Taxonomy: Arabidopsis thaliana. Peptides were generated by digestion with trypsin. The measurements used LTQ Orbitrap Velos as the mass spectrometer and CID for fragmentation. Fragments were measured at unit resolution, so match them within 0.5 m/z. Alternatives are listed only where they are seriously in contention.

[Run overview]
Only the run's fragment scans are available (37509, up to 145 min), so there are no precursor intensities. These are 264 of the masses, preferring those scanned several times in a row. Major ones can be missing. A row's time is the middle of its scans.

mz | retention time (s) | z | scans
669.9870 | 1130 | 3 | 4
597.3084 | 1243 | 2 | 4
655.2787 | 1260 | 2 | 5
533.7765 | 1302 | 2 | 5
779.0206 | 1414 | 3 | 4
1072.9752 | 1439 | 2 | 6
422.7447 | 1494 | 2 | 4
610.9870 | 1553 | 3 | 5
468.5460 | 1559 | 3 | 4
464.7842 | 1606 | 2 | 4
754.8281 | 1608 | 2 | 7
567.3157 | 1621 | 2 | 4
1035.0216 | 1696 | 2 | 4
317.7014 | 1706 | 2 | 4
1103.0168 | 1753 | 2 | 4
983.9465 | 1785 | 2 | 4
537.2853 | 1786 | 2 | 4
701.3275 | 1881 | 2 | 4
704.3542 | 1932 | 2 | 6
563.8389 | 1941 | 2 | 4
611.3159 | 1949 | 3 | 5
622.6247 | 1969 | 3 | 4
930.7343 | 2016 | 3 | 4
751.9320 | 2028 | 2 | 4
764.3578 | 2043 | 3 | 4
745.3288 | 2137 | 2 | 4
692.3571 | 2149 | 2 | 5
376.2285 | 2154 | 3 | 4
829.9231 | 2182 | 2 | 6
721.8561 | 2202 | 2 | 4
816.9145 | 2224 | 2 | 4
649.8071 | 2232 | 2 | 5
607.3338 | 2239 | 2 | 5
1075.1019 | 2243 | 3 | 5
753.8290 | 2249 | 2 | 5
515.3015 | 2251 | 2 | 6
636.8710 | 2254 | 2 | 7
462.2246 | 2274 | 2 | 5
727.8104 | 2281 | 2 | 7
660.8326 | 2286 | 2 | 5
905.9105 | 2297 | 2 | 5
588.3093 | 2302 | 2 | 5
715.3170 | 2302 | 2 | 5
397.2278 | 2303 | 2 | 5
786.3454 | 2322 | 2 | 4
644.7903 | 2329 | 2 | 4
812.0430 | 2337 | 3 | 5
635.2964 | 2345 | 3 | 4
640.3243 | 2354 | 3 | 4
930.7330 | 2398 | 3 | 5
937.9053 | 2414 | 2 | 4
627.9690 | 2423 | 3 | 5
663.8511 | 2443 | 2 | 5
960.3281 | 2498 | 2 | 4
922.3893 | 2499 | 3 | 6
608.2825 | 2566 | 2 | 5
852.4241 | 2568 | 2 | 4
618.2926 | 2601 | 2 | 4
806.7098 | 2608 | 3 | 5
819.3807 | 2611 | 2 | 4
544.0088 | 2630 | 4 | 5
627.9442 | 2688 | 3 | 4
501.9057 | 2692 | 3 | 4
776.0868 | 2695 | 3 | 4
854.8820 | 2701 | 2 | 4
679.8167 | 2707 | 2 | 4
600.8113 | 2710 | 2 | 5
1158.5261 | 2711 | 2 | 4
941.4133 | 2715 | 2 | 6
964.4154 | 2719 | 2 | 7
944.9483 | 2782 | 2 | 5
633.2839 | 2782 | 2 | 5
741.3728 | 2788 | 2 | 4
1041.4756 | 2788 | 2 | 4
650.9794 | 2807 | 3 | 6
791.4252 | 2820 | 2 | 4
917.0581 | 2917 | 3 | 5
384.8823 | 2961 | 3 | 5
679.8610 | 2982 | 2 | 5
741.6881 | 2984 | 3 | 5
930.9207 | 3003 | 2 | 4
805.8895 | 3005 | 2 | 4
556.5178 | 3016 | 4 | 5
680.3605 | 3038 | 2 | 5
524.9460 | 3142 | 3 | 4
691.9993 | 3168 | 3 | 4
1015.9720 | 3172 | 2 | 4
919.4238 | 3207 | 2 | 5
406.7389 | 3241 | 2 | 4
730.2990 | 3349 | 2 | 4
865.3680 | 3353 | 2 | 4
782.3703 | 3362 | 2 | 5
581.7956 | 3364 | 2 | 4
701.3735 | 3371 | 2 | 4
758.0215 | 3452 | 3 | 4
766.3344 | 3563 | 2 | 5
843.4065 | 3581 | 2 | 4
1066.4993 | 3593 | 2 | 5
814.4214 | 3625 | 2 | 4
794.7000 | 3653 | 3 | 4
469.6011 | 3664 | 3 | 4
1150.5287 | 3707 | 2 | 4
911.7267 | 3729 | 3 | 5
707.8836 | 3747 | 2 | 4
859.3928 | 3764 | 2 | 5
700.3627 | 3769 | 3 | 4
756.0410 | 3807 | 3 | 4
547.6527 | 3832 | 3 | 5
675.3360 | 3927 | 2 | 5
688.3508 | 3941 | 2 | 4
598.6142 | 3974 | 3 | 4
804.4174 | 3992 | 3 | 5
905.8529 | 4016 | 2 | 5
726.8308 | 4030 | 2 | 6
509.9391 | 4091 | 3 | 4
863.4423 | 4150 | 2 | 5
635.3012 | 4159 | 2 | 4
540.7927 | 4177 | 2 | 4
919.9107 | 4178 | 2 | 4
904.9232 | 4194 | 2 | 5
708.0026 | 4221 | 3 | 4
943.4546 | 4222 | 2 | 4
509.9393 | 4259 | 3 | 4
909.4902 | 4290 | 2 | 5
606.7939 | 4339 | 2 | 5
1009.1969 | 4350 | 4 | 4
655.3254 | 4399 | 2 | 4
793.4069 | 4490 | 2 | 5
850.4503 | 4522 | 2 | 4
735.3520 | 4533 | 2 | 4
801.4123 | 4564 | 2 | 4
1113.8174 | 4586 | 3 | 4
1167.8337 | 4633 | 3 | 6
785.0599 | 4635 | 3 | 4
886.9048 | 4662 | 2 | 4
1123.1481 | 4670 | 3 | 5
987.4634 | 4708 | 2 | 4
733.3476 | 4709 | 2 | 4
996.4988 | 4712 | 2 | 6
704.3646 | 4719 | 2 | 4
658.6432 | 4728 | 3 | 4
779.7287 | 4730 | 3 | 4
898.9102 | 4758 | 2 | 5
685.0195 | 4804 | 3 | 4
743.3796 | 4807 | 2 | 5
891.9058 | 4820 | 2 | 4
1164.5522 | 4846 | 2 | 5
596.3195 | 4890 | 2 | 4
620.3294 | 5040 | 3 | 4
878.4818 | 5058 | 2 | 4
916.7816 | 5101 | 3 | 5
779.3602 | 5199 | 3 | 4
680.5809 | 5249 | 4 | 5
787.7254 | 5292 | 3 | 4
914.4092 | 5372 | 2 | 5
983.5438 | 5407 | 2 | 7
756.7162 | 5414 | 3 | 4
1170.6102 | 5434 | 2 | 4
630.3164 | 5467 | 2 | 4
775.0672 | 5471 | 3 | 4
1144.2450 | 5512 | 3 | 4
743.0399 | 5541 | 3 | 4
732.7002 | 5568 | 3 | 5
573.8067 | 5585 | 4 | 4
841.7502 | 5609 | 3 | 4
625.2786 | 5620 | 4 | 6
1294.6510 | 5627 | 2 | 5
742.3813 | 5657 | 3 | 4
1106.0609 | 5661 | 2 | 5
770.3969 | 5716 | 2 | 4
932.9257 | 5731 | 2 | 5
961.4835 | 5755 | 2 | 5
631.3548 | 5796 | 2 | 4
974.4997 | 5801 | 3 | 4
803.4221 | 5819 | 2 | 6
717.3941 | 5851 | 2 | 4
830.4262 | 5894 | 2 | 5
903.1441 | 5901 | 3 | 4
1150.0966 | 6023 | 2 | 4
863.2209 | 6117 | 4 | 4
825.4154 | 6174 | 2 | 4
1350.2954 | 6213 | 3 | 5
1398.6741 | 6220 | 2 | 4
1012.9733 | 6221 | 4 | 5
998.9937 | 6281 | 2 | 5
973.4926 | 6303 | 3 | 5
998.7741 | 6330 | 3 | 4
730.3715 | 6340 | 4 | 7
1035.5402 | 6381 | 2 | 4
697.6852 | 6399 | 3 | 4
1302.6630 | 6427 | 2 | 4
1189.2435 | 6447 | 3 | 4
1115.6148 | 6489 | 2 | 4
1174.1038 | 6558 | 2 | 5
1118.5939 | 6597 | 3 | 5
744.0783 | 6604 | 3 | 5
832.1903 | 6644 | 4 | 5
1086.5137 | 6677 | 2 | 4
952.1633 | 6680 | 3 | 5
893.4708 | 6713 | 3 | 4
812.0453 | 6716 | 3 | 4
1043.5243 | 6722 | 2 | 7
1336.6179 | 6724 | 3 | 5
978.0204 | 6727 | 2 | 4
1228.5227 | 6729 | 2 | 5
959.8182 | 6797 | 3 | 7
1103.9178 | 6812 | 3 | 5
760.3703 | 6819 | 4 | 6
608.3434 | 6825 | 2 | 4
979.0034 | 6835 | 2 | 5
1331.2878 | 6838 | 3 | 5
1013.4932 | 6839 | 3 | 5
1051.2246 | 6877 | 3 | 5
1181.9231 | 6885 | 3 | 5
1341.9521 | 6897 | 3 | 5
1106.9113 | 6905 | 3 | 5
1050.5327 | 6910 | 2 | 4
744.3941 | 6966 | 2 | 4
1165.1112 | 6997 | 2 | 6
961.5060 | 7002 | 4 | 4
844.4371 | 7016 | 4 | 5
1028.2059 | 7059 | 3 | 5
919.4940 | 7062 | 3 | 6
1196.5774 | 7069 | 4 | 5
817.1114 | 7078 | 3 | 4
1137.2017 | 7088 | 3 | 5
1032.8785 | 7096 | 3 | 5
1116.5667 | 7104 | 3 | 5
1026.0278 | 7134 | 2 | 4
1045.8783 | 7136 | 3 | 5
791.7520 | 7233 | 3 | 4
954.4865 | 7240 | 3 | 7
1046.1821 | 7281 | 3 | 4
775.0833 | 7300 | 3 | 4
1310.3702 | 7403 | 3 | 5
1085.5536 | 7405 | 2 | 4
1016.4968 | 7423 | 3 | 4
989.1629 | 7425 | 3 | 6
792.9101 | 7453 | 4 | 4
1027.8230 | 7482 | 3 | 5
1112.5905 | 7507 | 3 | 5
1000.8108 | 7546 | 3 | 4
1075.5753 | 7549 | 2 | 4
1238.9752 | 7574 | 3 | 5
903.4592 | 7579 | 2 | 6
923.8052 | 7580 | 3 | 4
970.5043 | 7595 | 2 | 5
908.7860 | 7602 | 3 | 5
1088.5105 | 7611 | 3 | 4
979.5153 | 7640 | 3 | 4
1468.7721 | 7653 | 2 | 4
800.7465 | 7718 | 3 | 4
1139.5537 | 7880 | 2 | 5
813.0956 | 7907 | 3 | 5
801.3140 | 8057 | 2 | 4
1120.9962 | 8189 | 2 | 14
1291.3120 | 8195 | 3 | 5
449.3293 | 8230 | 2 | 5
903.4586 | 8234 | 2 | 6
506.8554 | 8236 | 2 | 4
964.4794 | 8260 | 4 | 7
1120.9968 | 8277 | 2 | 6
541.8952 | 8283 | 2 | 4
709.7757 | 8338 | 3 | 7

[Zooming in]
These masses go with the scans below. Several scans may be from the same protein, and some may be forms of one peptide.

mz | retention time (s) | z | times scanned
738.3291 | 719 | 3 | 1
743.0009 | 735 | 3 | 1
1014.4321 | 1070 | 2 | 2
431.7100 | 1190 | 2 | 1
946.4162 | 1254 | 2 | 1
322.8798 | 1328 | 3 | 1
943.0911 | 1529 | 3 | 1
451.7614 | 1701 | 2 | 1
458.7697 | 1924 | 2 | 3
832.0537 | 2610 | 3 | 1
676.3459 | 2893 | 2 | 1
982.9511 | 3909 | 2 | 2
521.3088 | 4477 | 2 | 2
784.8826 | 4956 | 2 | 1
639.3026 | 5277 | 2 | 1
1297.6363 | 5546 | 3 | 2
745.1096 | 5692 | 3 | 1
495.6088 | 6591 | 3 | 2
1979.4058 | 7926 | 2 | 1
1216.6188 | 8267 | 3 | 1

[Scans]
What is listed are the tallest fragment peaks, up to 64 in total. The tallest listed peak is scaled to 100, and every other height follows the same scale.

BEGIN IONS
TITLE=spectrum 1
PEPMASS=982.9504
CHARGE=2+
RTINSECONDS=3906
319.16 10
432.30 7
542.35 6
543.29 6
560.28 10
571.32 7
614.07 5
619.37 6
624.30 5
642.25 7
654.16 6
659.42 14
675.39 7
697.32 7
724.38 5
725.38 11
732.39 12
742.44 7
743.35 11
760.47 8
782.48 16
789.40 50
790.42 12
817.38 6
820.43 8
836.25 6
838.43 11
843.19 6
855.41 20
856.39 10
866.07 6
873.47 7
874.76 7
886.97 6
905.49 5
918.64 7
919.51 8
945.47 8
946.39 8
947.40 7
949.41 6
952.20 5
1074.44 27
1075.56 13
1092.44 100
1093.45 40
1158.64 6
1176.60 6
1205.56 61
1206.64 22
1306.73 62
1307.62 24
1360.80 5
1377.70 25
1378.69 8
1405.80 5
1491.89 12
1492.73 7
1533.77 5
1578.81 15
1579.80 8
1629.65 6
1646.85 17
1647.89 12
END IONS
Likeliest peptide: SGIESNATLE(me)C(cam)GGDQIGDK (90%)
Ions assigned:
| m/z | ion |
|---|---|
| 319.16 | y3 |
| 432.30 | y4 |
| 542.35 | y5-H2O |
| 543.29 | y5-NH3 |
| 560.28 | y5 or a6 |
| 571.32 | b6-NH3 |
| 642.25 | b7-NH3 |
| 659.42 | b7 |
| 675.39 | y6 |
| 732.39 | y7 |
| 742.44 | b8-H2O |
| 743.35 | b8-NH3 |
| 760.47 | b8 |
| 789.40 | y8 |
| 790.42 | y8+i |
| 855.41 | b9-H2O |
| 856.39 | b9-H2O+i |
| 873.47 | b9 |
| 949.41 | y9 |
| 1074.44 | y10-H2O |
| 1075.56 | y10-H2O+i |
| 1092.44 | y10 |
| 1093.45 | y10+i |
| 1158.64 | b11-H2O |
| 1176.60 | b11 |
| 1205.56 | y11 |
| 1206.64 | y11+i |
| 1306.73 | y12 |
| 1307.62 | y12+i |
| 1360.80 | y13-NH3 |
| 1377.70 | y13 |
| 1378.69 | y13+i |
| 1405.80 | b14 |
| 1491.89 | y14 |
| 1492.73 | y14+i |
| 1533.77 | b15 |
| 1578.81 | y15 |
| 1579.80 | y15+i |
| 1629.65 | b16-NH3 |
| 1646.85 | b16 |
| 1647.89 | b16+i |

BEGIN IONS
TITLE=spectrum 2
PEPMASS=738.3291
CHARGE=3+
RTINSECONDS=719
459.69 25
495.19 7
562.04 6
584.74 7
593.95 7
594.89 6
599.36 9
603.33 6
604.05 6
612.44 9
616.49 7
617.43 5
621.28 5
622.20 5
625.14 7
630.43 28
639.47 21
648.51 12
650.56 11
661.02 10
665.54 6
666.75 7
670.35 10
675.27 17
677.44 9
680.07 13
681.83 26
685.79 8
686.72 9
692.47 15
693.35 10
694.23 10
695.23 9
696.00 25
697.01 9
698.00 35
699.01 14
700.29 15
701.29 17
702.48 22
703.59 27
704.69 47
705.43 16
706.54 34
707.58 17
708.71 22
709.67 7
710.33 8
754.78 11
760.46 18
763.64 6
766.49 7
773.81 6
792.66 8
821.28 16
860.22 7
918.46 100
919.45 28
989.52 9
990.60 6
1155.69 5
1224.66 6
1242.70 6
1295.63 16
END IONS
Likeliest peptide: AKDTSC(cam)TTGQSSAPSGDATGDAK (90%)
Ions assigned:
| m/z | ion |
|---|---|
| 495.19 | y11²⁺ |
| 639.47 | b13-H2O²⁺ |
| 648.51 | b13²⁺ |
| 675.27 | y15²⁺ |
| 677.44 | y7 |
| 821.28 | y9 |
| 918.46 | y10 |
| 919.45 | y10+i |
| 989.52 | y11 |
| 990.60 | y11+i |
| 1224.66 | b12 |
| 1295.63 | b13 |

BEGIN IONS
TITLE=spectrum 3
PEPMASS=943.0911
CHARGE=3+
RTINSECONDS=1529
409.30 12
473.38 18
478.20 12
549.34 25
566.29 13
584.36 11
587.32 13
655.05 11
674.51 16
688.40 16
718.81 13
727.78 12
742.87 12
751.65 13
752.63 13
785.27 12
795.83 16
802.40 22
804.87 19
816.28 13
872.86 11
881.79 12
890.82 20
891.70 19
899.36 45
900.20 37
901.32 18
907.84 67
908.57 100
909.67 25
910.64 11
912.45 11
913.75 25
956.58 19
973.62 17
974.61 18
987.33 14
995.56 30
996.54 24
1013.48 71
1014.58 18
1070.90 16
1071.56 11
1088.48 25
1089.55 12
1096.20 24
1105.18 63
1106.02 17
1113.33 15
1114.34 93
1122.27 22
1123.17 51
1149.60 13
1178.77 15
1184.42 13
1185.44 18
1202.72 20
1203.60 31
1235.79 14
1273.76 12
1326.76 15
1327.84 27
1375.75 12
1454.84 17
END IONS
Likeliest peptide: QPAESAPSSGTPSQGATANDGNNTNGGPSR (90%)
Ions assigned:
| m/z | ion |
|---|---|
| 473.38 | y5 |
| 566.29 | b6-H2O |
| 584.36 | b6 |
| 587.32 | y6 |
| 688.40 | y7 |
| 802.40 | y8 |
| 816.28 | y17²⁺ |
| 907.84 | y19²⁺ |
| 912.45 | b10 |
| 973.62 | y10 |
| 987.33 | y21²⁺ |
| 995.56 | b11-H2O |
| 996.54 | b11-H2O+i |
| 1013.48 | b11 or b22²⁺ |
| 1071.56 | y11-NH3 |
| 1088.48 | y11 |
| 1089.55 | y11+i |
| 1185.44 | y12-NH3 |
| 1202.72 | y12 |
| 1273.76 | y13 |

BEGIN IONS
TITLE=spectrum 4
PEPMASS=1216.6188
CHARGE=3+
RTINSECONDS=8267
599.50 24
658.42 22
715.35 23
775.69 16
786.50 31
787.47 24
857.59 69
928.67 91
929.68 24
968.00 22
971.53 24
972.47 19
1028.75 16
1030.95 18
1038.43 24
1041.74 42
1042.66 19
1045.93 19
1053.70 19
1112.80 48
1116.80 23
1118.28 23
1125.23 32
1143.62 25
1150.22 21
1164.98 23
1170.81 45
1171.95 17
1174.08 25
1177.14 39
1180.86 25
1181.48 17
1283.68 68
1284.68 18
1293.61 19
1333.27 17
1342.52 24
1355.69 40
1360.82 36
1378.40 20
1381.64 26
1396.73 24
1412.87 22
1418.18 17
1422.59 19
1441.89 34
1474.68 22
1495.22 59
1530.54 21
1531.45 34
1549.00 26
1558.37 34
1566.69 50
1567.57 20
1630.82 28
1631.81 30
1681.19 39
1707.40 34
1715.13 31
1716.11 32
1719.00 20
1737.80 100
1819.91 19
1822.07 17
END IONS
Likeliest peptide: GGYTISDDSSGN(deam)KPDVILIGTGSELEIAAQAAEVLR (40%)
Ions assigned:
| m/z | ion |
|---|---|
| 658.42 | y6 |
| 786.50 | y7 |
| 857.59 | y8 |
| 928.67 | y9 |
| 929.68 | y9+i |
| 971.53 | y19²⁺ |
| 1041.74 | y10 |
| 1042.66 | y10+i |
| 1170.81 | y11 |
| 1171.95 | y11+i |
| 1283.68 | b13 or y12 |
| 1333.27 | y26²⁺ |
| 1360.82 | b27²⁺ |
| 1412.87 | y13 |
| 1531.45 | b31²⁺ |
| 1566.69 | b32²⁺ |
| 1681.19 | b34²⁺ |
| 1715.13 | y17 |
| 1716.11 | y17+i |
| 1737.80 | b35²⁺ |

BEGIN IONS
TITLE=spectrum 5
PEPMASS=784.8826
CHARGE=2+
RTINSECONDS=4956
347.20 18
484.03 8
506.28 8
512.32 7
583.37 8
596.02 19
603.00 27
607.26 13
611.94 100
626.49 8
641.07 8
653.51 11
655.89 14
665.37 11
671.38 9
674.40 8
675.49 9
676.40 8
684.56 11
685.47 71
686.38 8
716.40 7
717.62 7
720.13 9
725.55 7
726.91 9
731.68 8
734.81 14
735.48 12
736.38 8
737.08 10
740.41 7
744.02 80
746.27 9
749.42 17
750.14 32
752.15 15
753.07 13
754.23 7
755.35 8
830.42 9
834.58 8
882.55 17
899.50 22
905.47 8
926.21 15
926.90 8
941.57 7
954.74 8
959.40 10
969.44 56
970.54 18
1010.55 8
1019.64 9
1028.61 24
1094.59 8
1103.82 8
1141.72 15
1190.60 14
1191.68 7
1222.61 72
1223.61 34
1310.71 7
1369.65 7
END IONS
Likeliest peptide: QAFPGVSFQTSM(ox)PR (99%)
Ions assigned:
| m/z | ion |
|---|---|
| 347.20 | b3 |
| 506.28 | y4 |
| 583.37 | b6-NH3 |
| 603.00 | y11-H2O²⁺ |
| 607.26 | y5 |
| 611.94 | y11²⁺ |
| 685.47 | y12²⁺ |
| 735.48 | y6 |
| 834.58 | b8 |
| 882.55 | y7 |
| 969.44 | y8 |
| 970.54 | y8+i |
| 1222.61 | y11 |
| 1223.61 | y11+i |
| 1369.65 | y12 |

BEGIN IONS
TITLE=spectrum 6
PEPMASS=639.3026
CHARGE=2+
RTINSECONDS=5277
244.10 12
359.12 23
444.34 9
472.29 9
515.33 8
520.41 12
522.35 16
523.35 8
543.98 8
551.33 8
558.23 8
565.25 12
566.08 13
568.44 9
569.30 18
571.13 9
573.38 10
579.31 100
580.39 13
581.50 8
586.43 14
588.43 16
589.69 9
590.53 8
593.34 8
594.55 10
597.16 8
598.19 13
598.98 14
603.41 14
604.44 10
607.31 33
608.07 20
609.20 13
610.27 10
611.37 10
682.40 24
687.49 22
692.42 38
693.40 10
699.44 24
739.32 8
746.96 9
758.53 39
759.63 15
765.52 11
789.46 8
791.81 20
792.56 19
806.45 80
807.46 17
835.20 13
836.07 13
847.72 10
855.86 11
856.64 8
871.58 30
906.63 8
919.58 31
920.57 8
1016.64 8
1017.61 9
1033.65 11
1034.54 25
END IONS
Likeliest peptide: GWDLNLGEM(ox)AR (99%)
Ions assigned:
| m/z | ion |
|---|---|
| 244.10 | b2 |
| 359.12 | b3 |
| 444.34 | a4 |
| 472.29 | b4 |
| 522.35 | y4 |
| 569.30 | b5-NH3 |
| 579.31 | y5 |
| 580.39 | y5+i |
| 586.43 | b5 |
| 682.40 | b6-NH3 |
| 692.42 | y6 |
| 693.40 | y6+i |
| 699.44 | b6 |
| 789.46 | y7-NH3 |
| 806.45 | y7 |
| 807.46 | y7+i |
| 919.58 | y8 |
| 920.57 | y8+i |
| 1016.64 | y9-H2O |
| 1034.54 | y9 |

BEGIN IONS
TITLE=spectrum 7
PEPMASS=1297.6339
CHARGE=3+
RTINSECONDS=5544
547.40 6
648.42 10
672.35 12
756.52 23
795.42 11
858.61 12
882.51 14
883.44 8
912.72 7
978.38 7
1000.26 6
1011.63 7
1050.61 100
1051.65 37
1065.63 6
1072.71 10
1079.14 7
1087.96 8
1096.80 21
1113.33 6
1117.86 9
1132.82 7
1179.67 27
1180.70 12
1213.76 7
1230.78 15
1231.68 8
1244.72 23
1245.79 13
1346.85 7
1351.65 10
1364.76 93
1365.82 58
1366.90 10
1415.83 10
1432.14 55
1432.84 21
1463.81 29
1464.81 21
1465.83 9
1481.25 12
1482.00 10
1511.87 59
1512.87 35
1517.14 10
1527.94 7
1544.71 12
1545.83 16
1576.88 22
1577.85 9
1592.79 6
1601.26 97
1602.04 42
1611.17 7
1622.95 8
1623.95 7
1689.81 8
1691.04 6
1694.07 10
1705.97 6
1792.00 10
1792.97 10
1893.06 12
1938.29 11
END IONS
Likeliest peptide: DSNTSSVPAAVPSHSTGENVSAGVQPGLGDDVSVAQINAR (90%)
Ions assigned:
| m/z | ion |
|---|---|
| 672.35 | y6 |
| 756.52 | y15²⁺ |
| 858.61 | y8 |
| 1072.71 | y10 |
| 1213.76 | b13 |
| 1244.72 | y12 |
| 1245.79 | y12+i |
| 1432.14 | y29²⁺ |
| 1481.25 | y30²⁺ |
| 1511.87 | y15 |
| 1512.87 | y15+i |
| 1517.14 | b32²⁺ or y31²⁺ |
| 1601.26 | y33²⁺ or b34-H2O²⁺ |
| 1622.95 | y16-NH3 |
| 1623.95 | y16-NH3+i |
| 1694.07 | y35²⁺ |

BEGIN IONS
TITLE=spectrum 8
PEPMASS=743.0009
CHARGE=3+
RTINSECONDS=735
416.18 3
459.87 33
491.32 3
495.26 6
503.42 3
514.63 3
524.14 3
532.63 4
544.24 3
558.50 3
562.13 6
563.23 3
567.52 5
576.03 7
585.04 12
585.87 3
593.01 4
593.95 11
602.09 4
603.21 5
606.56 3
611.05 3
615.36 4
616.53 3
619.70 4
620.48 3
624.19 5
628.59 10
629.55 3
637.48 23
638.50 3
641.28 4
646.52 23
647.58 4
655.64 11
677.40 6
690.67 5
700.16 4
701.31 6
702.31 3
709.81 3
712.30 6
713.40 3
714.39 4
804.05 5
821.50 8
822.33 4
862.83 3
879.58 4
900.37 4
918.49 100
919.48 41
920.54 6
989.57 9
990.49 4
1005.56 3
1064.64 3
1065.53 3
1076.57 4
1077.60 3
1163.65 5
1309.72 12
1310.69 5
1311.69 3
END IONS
Compared with scan 2, the neutral mass is about 14.02 Da heavier. Recurring here: that scan's y9, y10 and y11. Shifted by that mass, divided by the ion's charge: scan 2's b13 to 1309.72, b13²⁺ to 655.64.
Likeliest peptide: AKDTSC(pam)TTGQSSAPSGDATGDAK (70%)
Ions assigned:
| m/z | ion |
|---|---|
| 459.87 | y10²⁺ |
| 491.32 | y5 |
| 503.42 | b5 |
| 637.48 | y14-H2O²⁺ |
| 646.52 | y14²⁺ or b13-H2O²⁺ |
| 655.64 | b13²⁺ |
| 821.50 | y9 |
| 822.33 | y9+i |
| 879.58 | b8 |
| 918.49 | y10 |
| 989.57 | y11 |
| 990.49 | y11+i |
| 1064.64 | b10 |
| 1076.57 | y12 |
| 1077.60 | y12+i |
| 1163.65 | y13 |
| 1309.72 | b13 |
| 1310.69 | b13+i |

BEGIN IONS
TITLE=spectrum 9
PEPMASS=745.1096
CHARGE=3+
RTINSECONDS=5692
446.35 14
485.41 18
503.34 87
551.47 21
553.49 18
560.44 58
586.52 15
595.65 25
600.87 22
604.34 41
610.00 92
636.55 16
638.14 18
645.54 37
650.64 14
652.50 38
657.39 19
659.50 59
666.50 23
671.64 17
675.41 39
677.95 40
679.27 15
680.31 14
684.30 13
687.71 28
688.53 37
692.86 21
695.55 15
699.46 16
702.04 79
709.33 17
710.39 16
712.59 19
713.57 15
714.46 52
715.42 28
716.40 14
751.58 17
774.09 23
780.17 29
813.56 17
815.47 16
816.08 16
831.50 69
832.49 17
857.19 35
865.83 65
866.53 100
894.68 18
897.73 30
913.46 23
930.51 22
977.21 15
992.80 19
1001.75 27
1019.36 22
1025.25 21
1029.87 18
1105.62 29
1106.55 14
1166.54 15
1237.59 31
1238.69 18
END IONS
Likeliest peptide: LAPGTPVRPTSILVVGATGTLGR (99%)
Ions assigned:
| m/z | ion |
|---|---|
| 446.35 | y4 |
| 485.41 | y5-H2O |
| 503.34 | y5 |
| 604.34 | y6 |
| 636.55 | b7 |
| 652.50 | b13²⁺ |
| 657.39 | y7-H2O |
| 675.41 | y7 |
| 702.04 | b14²⁺ |
| 751.58 | b15²⁺ |
| 780.17 | b16²⁺ |
| 813.56 | y9-H2O |
| 815.47 | b17²⁺ |
| 831.50 | y9 |
| 832.49 | y9+i |
| 857.19 | b18-H2O²⁺ |
| 865.83 | b18²⁺ |
| 894.68 | b19²⁺ |
| 897.73 | y18²⁺ |
| 930.51 | y10 |
| 992.80 | b21-H2O²⁺ |
| 1001.75 | b21²⁺ |
| 1025.25 | y21²⁺ |

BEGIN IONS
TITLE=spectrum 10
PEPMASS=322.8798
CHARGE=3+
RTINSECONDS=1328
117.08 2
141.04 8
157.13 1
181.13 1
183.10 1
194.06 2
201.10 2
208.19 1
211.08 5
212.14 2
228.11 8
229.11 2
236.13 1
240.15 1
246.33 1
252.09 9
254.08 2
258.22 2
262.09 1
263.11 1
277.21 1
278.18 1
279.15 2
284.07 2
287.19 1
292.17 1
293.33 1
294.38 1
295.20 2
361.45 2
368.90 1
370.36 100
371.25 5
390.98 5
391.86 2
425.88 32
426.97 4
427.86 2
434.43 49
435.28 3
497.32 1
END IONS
Likeliest peptide: VQVVLRPR (90%)
Ions assigned:
| m/z | ion |
|---|---|
| 370.36 | y6²⁺ |
| 425.88 | b4 |
| 426.97 | b4+i |
| 434.43 | y7²⁺ |

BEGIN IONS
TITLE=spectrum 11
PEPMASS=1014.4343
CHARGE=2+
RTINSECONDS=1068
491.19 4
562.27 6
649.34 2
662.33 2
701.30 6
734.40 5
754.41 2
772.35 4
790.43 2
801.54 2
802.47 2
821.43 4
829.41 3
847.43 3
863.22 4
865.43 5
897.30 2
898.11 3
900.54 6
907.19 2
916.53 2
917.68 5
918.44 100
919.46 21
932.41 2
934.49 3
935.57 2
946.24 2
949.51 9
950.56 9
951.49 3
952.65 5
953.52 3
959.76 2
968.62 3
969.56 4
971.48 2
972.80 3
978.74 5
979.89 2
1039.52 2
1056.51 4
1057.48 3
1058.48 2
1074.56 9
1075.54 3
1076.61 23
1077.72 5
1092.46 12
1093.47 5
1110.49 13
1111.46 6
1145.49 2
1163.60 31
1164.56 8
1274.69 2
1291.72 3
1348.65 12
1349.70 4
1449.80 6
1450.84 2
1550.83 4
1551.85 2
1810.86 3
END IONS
Compared with scan 2, this peptide measures about 185.11 Da lighter. Recurring here: that scan's y9 and y10. Moved by the same mass: that scan's b12 to 1039.52 (b10 here), b13 to 1110.49 (b11 here).
Likeliest peptide: DTSC(pam)TTGQSSAPSGDATGDAK (85%)
Ions assigned:
| m/z | ion |
|---|---|
| 491.19 | y5 |
| 662.33 | b6-H2O |
| 734.40 | y8 |
| 821.43 | y9 |
| 847.43 | b8-H2O |
| 865.43 | b8 |
| 900.54 | y10-H2O |
| 918.44 | y10 |
| 919.46 | y10+i |
| 934.49 | b9-H2O |
| 935.57 | b9-H2O+i |
| 971.48 | y11-H2O |
| 1039.52 | b10 |
| 1076.61 | y12 |
| 1077.72 | y12+i |
| 1092.46 | b11-H2O |
| 1110.49 | b11 |
| 1111.46 | b11+i |
| 1145.49 | y13-H2O |
| 1163.60 | y13 |
| 1164.56 | y13+i |
| 1274.69 | y14-NH3 |
| 1291.72 | y14 |
| 1348.65 | y15 |
| 1349.70 | y15+i |
| 1449.80 | y16 |
| 1450.84 | y16+i |
| 1550.83 | y17 |
| 1551.85 | y17+i |
| 1810.86 | b19 |

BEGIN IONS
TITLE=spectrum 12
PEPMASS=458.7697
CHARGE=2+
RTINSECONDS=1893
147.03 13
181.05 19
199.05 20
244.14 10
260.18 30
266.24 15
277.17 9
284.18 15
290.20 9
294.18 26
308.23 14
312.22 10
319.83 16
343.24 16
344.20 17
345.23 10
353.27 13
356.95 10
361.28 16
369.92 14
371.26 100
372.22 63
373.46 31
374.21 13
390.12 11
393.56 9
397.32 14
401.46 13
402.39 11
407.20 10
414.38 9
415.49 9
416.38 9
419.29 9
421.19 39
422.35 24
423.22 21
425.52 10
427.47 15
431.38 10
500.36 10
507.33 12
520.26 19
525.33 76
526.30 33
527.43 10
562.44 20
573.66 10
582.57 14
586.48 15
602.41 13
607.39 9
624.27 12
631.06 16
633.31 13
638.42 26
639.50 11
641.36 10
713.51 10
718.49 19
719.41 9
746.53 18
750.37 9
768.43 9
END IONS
Likeliest peptide: VALIQC(pam)AK (60%)
Ions assigned:
| m/z | ion |
|---|---|
| 147.03 | y1 |
| 266.24 | b3-H2O |
| 284.18 | b3 |
| 374.21 | y3-H2O or y6²⁺ |
| 397.32 | b4 |
| 507.33 | b5-H2O |
| 520.26 | y4 |
| 525.33 | b5 |
| 526.30 | b5+i |
| 633.31 | y5 |
| 746.53 | y6 |

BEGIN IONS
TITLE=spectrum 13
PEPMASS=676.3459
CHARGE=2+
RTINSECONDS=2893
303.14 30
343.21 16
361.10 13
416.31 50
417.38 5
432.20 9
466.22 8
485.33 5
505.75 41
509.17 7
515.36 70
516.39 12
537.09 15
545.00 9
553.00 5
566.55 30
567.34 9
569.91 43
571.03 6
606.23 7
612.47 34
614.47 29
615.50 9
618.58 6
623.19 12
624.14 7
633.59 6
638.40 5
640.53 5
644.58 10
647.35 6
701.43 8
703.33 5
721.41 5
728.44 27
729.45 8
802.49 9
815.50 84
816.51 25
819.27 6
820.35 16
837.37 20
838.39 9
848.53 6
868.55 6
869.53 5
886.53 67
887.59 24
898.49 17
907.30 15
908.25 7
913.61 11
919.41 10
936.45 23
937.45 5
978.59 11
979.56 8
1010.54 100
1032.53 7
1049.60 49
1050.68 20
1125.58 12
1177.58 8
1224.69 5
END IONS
Likeliest peptide: AGC(pam)YASNVVIQR (75%)
Ions assigned:
| m/z | ion |
|---|---|
| 303.14 | b3 or y2 |
| 416.31 | y3 |
| 417.38 | y3+i |
| 466.22 | b4 |
| 509.17 | a5 |
| 515.36 | y4 |
| 516.39 | y4+i |
| 537.09 | b5 |
| 606.23 | b6-H2O |
| 612.47 | y10²⁺ |
| 614.47 | y5 |
| 615.50 | y5+i |
| 721.41 | b7-NH3 |
| 728.44 | y6 |
| 729.45 | y6+i |
| 815.50 | y7 |
| 816.51 | y7+i |
| 819.27 | b8-H2O |
| 820.35 | b8-NH3 |
| 837.37 | b8 |
| 838.39 | b8+i |
| 868.55 | y8-H2O |
| 886.53 | y8 |
| 887.59 | y8+i |
| 919.41 | b9-NH3 |
| 936.45 | b9 |
| 937.45 | b9+i |
| 1049.60 | y9 |
| 1050.68 | y9+i |
| 1177.58 | b11 |

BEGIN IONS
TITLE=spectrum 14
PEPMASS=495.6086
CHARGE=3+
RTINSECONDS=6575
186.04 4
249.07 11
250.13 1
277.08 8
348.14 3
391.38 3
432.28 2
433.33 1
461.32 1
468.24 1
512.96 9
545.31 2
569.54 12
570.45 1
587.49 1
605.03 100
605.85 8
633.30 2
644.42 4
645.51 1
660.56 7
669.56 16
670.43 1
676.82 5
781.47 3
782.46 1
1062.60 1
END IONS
Likeliest peptide: FEALGWHVIWVK (99%)
Ions assigned:
| m/z | ion |
|---|---|
| 249.07 | a2 |
| 277.08 | b2 |
| 348.14 | b3 |
| 391.38 | y6²⁺ |
| 432.28 | y3 |
| 512.96 | y8²⁺ |
| 545.31 | y4 |
| 569.54 | y9²⁺ |
| 605.03 | y10²⁺ |
| 644.42 | y5 |
| 645.51 | y5+i |
| 660.56 | y11-H2O²⁺ |
| 669.56 | y11²⁺ |
| 781.47 | y6 |
| 782.46 | y6+i |

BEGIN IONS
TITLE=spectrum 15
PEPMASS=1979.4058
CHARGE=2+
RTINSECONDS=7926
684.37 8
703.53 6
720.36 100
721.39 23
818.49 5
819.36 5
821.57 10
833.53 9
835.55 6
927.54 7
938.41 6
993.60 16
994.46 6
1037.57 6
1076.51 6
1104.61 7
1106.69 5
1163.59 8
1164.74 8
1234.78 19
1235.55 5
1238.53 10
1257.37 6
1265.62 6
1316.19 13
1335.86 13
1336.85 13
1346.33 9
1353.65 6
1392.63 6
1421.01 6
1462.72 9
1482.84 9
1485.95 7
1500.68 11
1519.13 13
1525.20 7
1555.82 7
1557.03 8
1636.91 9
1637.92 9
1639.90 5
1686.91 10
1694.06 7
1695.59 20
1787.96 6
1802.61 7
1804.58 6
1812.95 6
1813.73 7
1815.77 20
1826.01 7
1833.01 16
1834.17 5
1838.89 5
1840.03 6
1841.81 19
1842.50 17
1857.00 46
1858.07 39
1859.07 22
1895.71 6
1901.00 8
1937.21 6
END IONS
Likeliest peptide: YLGPFSGESPSYLTGEFPGDYGWDTAGLSADPETFAR (90%)
Ions assigned:
| m/z | ion |
|---|---|
| 703.53 | y6-NH3 |
| 720.36 | y6 |
| 721.39 | y6+i |
| 818.49 | y7-NH3 |
| 833.53 | b8-H2O |
| 835.55 | y7 |
| 993.60 | y9 |
| 994.46 | y9+i |
| 1104.61 | b11-H2O |
| 1106.69 | y10 |
| 1163.59 | y11 |
| 1234.78 | y12 |
| 1335.86 | y13 |
| 1336.85 | y13+i |
| 1482.84 | b14-NH3 |
| 1636.91 | y15 |
| 1637.92 | y15+i |
| 1694.06 | y16 |
| 1812.95 | y34²⁺ |
| 1833.01 | b17 |
| 1834.17 | b17+i |
| 1838.89 | y17-H2O |
| 1841.81 | y35²⁺ |
| 1857.00 | y17 |
| 1858.07 | y17+i |

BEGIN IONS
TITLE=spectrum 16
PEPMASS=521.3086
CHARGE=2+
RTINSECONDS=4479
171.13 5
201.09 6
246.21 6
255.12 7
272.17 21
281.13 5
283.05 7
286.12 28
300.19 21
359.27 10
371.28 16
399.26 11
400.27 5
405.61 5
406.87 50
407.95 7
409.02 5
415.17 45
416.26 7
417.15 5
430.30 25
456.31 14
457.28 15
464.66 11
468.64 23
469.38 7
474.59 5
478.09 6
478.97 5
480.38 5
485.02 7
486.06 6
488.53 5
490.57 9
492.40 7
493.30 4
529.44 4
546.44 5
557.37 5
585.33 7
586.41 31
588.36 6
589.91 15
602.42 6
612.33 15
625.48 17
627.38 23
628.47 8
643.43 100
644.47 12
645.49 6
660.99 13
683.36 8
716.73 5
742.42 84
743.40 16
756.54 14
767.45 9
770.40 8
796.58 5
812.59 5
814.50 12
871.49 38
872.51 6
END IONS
Likeliest peptide: ISAPSVKSPR (90%)
Ions assigned:
| m/z | ion |
|---|---|
| 201.09 | b2 |
| 272.17 | y2 or b3 |
| 359.27 | y3 |
| 456.31 | b5 |
| 469.38 | y4-H2O |
| 586.41 | y5 |
| 683.36 | b7 |

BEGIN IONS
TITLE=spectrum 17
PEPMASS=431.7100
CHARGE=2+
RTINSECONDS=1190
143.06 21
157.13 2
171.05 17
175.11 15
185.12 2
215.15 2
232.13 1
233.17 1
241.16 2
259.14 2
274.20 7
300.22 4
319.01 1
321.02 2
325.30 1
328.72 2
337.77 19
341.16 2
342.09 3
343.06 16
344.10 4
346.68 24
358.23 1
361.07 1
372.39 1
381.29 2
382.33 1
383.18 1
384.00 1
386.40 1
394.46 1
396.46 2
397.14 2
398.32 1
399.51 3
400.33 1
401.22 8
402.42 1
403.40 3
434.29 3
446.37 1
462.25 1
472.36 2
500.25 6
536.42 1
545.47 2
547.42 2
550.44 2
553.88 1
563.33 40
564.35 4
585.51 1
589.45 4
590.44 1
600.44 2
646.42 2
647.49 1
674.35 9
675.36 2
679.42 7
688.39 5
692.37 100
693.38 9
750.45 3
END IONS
Likeliest peptide: GIEEC(cam)VR (99%)
Ions assigned:
| m/z | ion |
|---|---|
| 143.06 | a2 |
| 171.05 | b2 |
| 175.11 | y1 |
| 274.20 | y2 |
| 300.22 | b3 |
| 337.77 | y5-H2O²⁺ |
| 346.68 | y5²⁺ |
| 401.22 | a4 |
| 403.40 | y6²⁺ |
| 434.29 | y3 |
| 563.33 | y4 |
| 564.35 | y4+i |
| 674.35 | y5-H2O |
| 688.39 | b6 |
| 692.37 | y5 |
| 693.38 | y5+i |

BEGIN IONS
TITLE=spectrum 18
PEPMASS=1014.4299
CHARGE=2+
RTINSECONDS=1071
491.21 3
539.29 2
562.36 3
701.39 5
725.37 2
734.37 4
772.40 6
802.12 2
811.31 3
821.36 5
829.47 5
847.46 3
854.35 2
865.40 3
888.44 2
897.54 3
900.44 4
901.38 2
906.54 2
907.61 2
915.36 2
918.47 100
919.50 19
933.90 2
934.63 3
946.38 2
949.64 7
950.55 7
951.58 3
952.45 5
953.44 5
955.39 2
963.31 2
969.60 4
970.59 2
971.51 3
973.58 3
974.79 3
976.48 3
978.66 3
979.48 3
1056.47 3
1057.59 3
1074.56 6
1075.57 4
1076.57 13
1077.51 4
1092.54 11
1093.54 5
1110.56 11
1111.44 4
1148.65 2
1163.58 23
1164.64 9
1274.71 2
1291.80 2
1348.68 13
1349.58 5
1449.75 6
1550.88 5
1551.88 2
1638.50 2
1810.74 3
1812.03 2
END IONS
The same precursor as scan 11 and at about the same time. Recurring here: scan 11's y9, y10, y12, y13, y14, y15, y16 and y17.
Likeliest peptide: DTSC(pam)TTGQSSAPSGDATGDAK (70%)
Ions assigned:
| m/z | ion |
|---|---|
| 491.21 | y5 |
| 562.36 | y6 |
| 725.37 | y16²⁺ |
| 734.37 | y8 |
| 821.36 | y9 |
| 847.46 | b8-H2O |
| 865.40 | b8 |
| 900.44 | y10-H2O |
| 906.54 | y19²⁺ |
| 918.47 | y10 |
| 919.50 | y10+i |
| 952.45 | b9 |
| 971.51 | y11-H2O |
| 1076.57 | y12 |
| 1077.51 | y12+i |
| 1092.54 | b11-H2O |
| 1110.56 | b11 |
| 1111.44 | b11+i |
| 1163.58 | y13 |
| 1164.64 | y13+i |
| 1274.71 | y14-NH3 |
| 1291.80 | y14 |
| 1348.68 | y15 |
| 1349.58 | y15+i |
| 1449.75 | y16 |
| 1550.88 | y17 |
| 1551.88 | y17+i |
| 1810.74 | b19 |

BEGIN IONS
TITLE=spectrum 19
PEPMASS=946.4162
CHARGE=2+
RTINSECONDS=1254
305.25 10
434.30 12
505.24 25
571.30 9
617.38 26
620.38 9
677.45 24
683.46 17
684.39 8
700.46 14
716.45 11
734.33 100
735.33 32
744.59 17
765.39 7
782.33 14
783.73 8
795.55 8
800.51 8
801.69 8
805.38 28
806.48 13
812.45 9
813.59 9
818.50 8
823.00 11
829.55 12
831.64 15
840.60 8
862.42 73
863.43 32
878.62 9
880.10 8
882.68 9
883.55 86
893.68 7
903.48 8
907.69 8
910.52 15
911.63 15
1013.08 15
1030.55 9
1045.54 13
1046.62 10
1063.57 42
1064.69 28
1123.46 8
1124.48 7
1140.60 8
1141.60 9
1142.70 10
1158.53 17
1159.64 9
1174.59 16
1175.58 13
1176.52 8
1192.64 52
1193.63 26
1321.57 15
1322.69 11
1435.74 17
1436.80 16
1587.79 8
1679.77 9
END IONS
Likeliest peptide: LVDENEENSGAGGDAEGTK (99%)
Ions assigned:
| m/z | ion |
|---|---|
| 305.25 | y3 |
| 434.30 | y4 |
| 505.24 | y5 |
| 571.30 | b5 |
| 620.38 | y6 |
| 677.45 | y7 |
| 683.46 | b6-NH3 |
| 684.39 | b6-NH3+i |
| 700.46 | b6 |
| 716.45 | y8-H2O |
| 734.33 | y8 |
| 735.33 | y8+i |
| 805.38 | y9 |
| 806.48 | y9+i |
| 812.45 | b7-NH3 |
| 829.55 | b7 |
| 840.60 | y17²⁺ |
| 862.42 | y10 |
| 863.43 | y10+i |
| 1030.55 | b9 |
| 1045.54 | y12-H2O |
| 1046.62 | y12-H2O+i |
| 1063.57 | y12 |
| 1064.69 | y12+i |
| 1140.60 | b11-H2O |
| 1141.60 | b11-NH3 |
| 1158.53 | b11 |
| 1159.64 | b11+i |
| 1174.59 | y13-H2O |
| 1175.58 | y13-H2O+i |
| 1192.64 | y13 |
| 1193.63 | y13+i |
| 1321.57 | y14 |
| 1322.69 | y14+i |
| 1435.74 | y15 |
| 1436.80 | y15+i |
| 1587.79 | b16 |
| 1679.77 | y17 |

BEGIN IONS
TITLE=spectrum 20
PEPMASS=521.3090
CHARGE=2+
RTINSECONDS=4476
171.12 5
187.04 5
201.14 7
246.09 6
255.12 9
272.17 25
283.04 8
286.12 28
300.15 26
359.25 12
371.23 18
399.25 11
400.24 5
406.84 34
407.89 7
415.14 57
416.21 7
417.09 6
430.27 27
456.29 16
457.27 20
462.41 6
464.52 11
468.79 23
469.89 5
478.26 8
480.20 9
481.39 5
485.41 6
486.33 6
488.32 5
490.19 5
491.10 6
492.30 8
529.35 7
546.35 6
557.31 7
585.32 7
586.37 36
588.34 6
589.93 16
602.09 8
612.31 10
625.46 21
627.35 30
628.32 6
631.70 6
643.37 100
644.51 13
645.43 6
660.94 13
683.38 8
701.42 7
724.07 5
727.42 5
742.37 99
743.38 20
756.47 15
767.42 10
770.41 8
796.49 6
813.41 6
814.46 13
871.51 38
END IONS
Same precursor as scan 16 and at about the same time. The peaks in common include scan 16's b2, b5, b7, y3 and y5.
Likeliest peptide: ISAPSVKSPR (75%)
Ions assigned:
| m/z | ion |
|---|---|
| 201.14 | b2 |
| 255.12 | y2-NH3 or b3-NH3 |
| 272.17 | b3 or y2 |
| 359.25 | y3 |
| 456.29 | b5 |
| 586.37 | y5 |
| 683.38 | b7 |

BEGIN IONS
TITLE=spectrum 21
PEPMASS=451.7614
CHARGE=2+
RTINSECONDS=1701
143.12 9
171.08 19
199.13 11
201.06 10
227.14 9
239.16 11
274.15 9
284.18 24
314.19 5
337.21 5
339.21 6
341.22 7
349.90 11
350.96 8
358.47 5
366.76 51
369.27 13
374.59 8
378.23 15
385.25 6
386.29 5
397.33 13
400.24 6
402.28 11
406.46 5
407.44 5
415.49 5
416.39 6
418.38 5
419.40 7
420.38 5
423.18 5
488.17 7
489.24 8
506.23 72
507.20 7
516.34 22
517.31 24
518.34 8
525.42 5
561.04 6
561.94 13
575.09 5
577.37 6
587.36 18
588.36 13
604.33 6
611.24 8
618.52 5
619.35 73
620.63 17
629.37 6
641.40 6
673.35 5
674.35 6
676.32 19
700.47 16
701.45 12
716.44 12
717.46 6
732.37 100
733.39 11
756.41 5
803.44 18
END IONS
Likeliest peptide: VALIQC(cam)AK (99%)
Ions assigned:
| m/z | ion |
|---|---|
| 143.12 | a2 |
| 171.08 | b2 |
| 201.06 | y2-NH3 |
| 284.18 | b3 |
| 366.76 | y6²⁺ |
| 369.27 | a4 |
| 378.23 | y3 |
| 397.33 | b4 |
| 402.28 | y7²⁺ |
| 488.17 | y4-H2O |
| 489.24 | y4-NH3 |
| 506.23 | y4 |
| 507.20 | y4+i |
| 525.42 | b5 |
| 619.35 | y5 |
| 732.37 | y6 |
| 733.39 | y6+i |
| 756.41 | b7 |
| 803.44 | y7 |

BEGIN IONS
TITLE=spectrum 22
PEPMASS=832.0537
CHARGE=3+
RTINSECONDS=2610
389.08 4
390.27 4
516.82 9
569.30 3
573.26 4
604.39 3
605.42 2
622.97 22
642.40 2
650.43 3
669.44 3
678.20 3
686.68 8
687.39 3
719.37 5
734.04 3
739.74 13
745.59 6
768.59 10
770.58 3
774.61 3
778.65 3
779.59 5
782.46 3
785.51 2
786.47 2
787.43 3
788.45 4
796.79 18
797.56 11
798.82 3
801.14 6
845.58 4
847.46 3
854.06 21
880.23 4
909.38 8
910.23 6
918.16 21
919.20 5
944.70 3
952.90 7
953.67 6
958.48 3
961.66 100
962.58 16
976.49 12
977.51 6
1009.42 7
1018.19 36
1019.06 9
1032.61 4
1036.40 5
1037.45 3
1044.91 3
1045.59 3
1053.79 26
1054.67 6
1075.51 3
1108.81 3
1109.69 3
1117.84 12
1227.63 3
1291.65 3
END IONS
Likeliest peptide: MEQALSQNGYQPDTSSAGSGGRPR (90%)
Ions assigned:
| m/z | ion |
|---|---|
| 389.08 | b3 |
| 516.82 | y11²⁺ |
| 573.26 | b5 |
| 622.97 | y13²⁺ |
| 686.68 | y14²⁺ or y7 |
| 768.59 | y15²⁺ |
| 796.79 | y16²⁺ |
| 854.06 | y17²⁺ |
| 918.16 | y18²⁺ |
| 961.66 | y19²⁺ |
| 1018.19 | y20²⁺ |
| 1032.61 | y11 |
| 1053.79 | y21²⁺ |
| 1117.84 | y22²⁺ |

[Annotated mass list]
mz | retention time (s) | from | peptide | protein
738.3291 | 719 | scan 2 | AKDTSC(cam)TTGQSSAPSGDATGDAK | Ubiquitin-like domain-containing protein (Q9FH07)
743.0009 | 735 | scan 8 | AKDTSC(pam)TTGQSSAPSGDATGDAK (uncertain) | Ubiquitin-like domain-containing protein (Q9FH07), if the peptide is right
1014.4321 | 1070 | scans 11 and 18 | DTSC(pam)TTGQSSAPSGDATGDAK | Ubiquitin-like domain-containing protein (Q9FH07)
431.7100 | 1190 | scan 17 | GIEEC(cam)VR | ADK1
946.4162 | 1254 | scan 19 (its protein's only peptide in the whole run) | LVDENEENSGAGGDAEGTK | MAMYB (rests on one peptide)
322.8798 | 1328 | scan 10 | VQVVLRPR | DEGP2
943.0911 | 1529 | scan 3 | QPAESAPSSGTPSQGATANDGNNTNGGPSR | Ubiquitin-like domain-containing protein (Q9FH07)
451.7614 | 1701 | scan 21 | VALIQC(cam)AK | HCF244
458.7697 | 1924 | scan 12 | VALIQC(pam)AK (uncertain) | HCF244, if the peptide is right
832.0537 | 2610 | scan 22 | MEQALSQNGYQPDTSSAGSGGRPR | Ubiquitin-like domain-containing protein (Q9FH07)
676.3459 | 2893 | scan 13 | AGC(pam)YASNVVIQR (uncertain) | ADK1 (or a close relative), if the peptide is right
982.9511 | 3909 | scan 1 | SGIESNATLE(me)C(cam)GGDQIGDK | ALDH2B4
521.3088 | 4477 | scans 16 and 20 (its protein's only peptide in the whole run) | ISAPSVKSPR | NAP1 (rests on one peptide)
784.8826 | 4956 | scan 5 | QAFPGVSFQTSM(ox)PR | Ubiquitin-like domain-containing protein (Q9FH07)
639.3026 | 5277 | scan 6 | GWDLNLGEM(ox)AR | PGD3
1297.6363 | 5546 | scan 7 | DSNTSSVPAAVPSHSTGENVSAGVQPGLGDDVSVAQINAR | Ubiquitin-like domain-containing protein (Q9FH07)
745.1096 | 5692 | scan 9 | LAPGTPVRPTSILVVGATGTLGR | HCF244
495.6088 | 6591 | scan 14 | FEALGWHVIWVK | TKL-1 (or a close relative)
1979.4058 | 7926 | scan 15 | YLGPFSGESPSYLTGEFPGDYGWDTAGLSADPETFAR | LHCB1.1 (or a close relative)
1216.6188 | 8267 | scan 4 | GGYTISDDSSGN(deam)KPDVILIGTGSELEIAAQAAEVLR (only a guess) | TKL-1, if the peptide is right

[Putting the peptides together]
- Scans 2, 3, 5, 7, 11 and 22: 6 peptides of Ubiquitin-like domain-containing protein (Q9FH07). These scans cover residues 119-148, 239-252, 287-310, 490-529 and 612-634 of its 902 residues. Scans 8 and 18 may belong here too.
- Scans 9 and 21: 2 peptides of Protein HIGH CHLOROPHYLL FLUORESCENCE PHENOTYPE 244, chloroplastic (HCF244, O65502). These scans cover residues 71-93 and 169-176 of its 395 residues. Scan 12 may belong here too.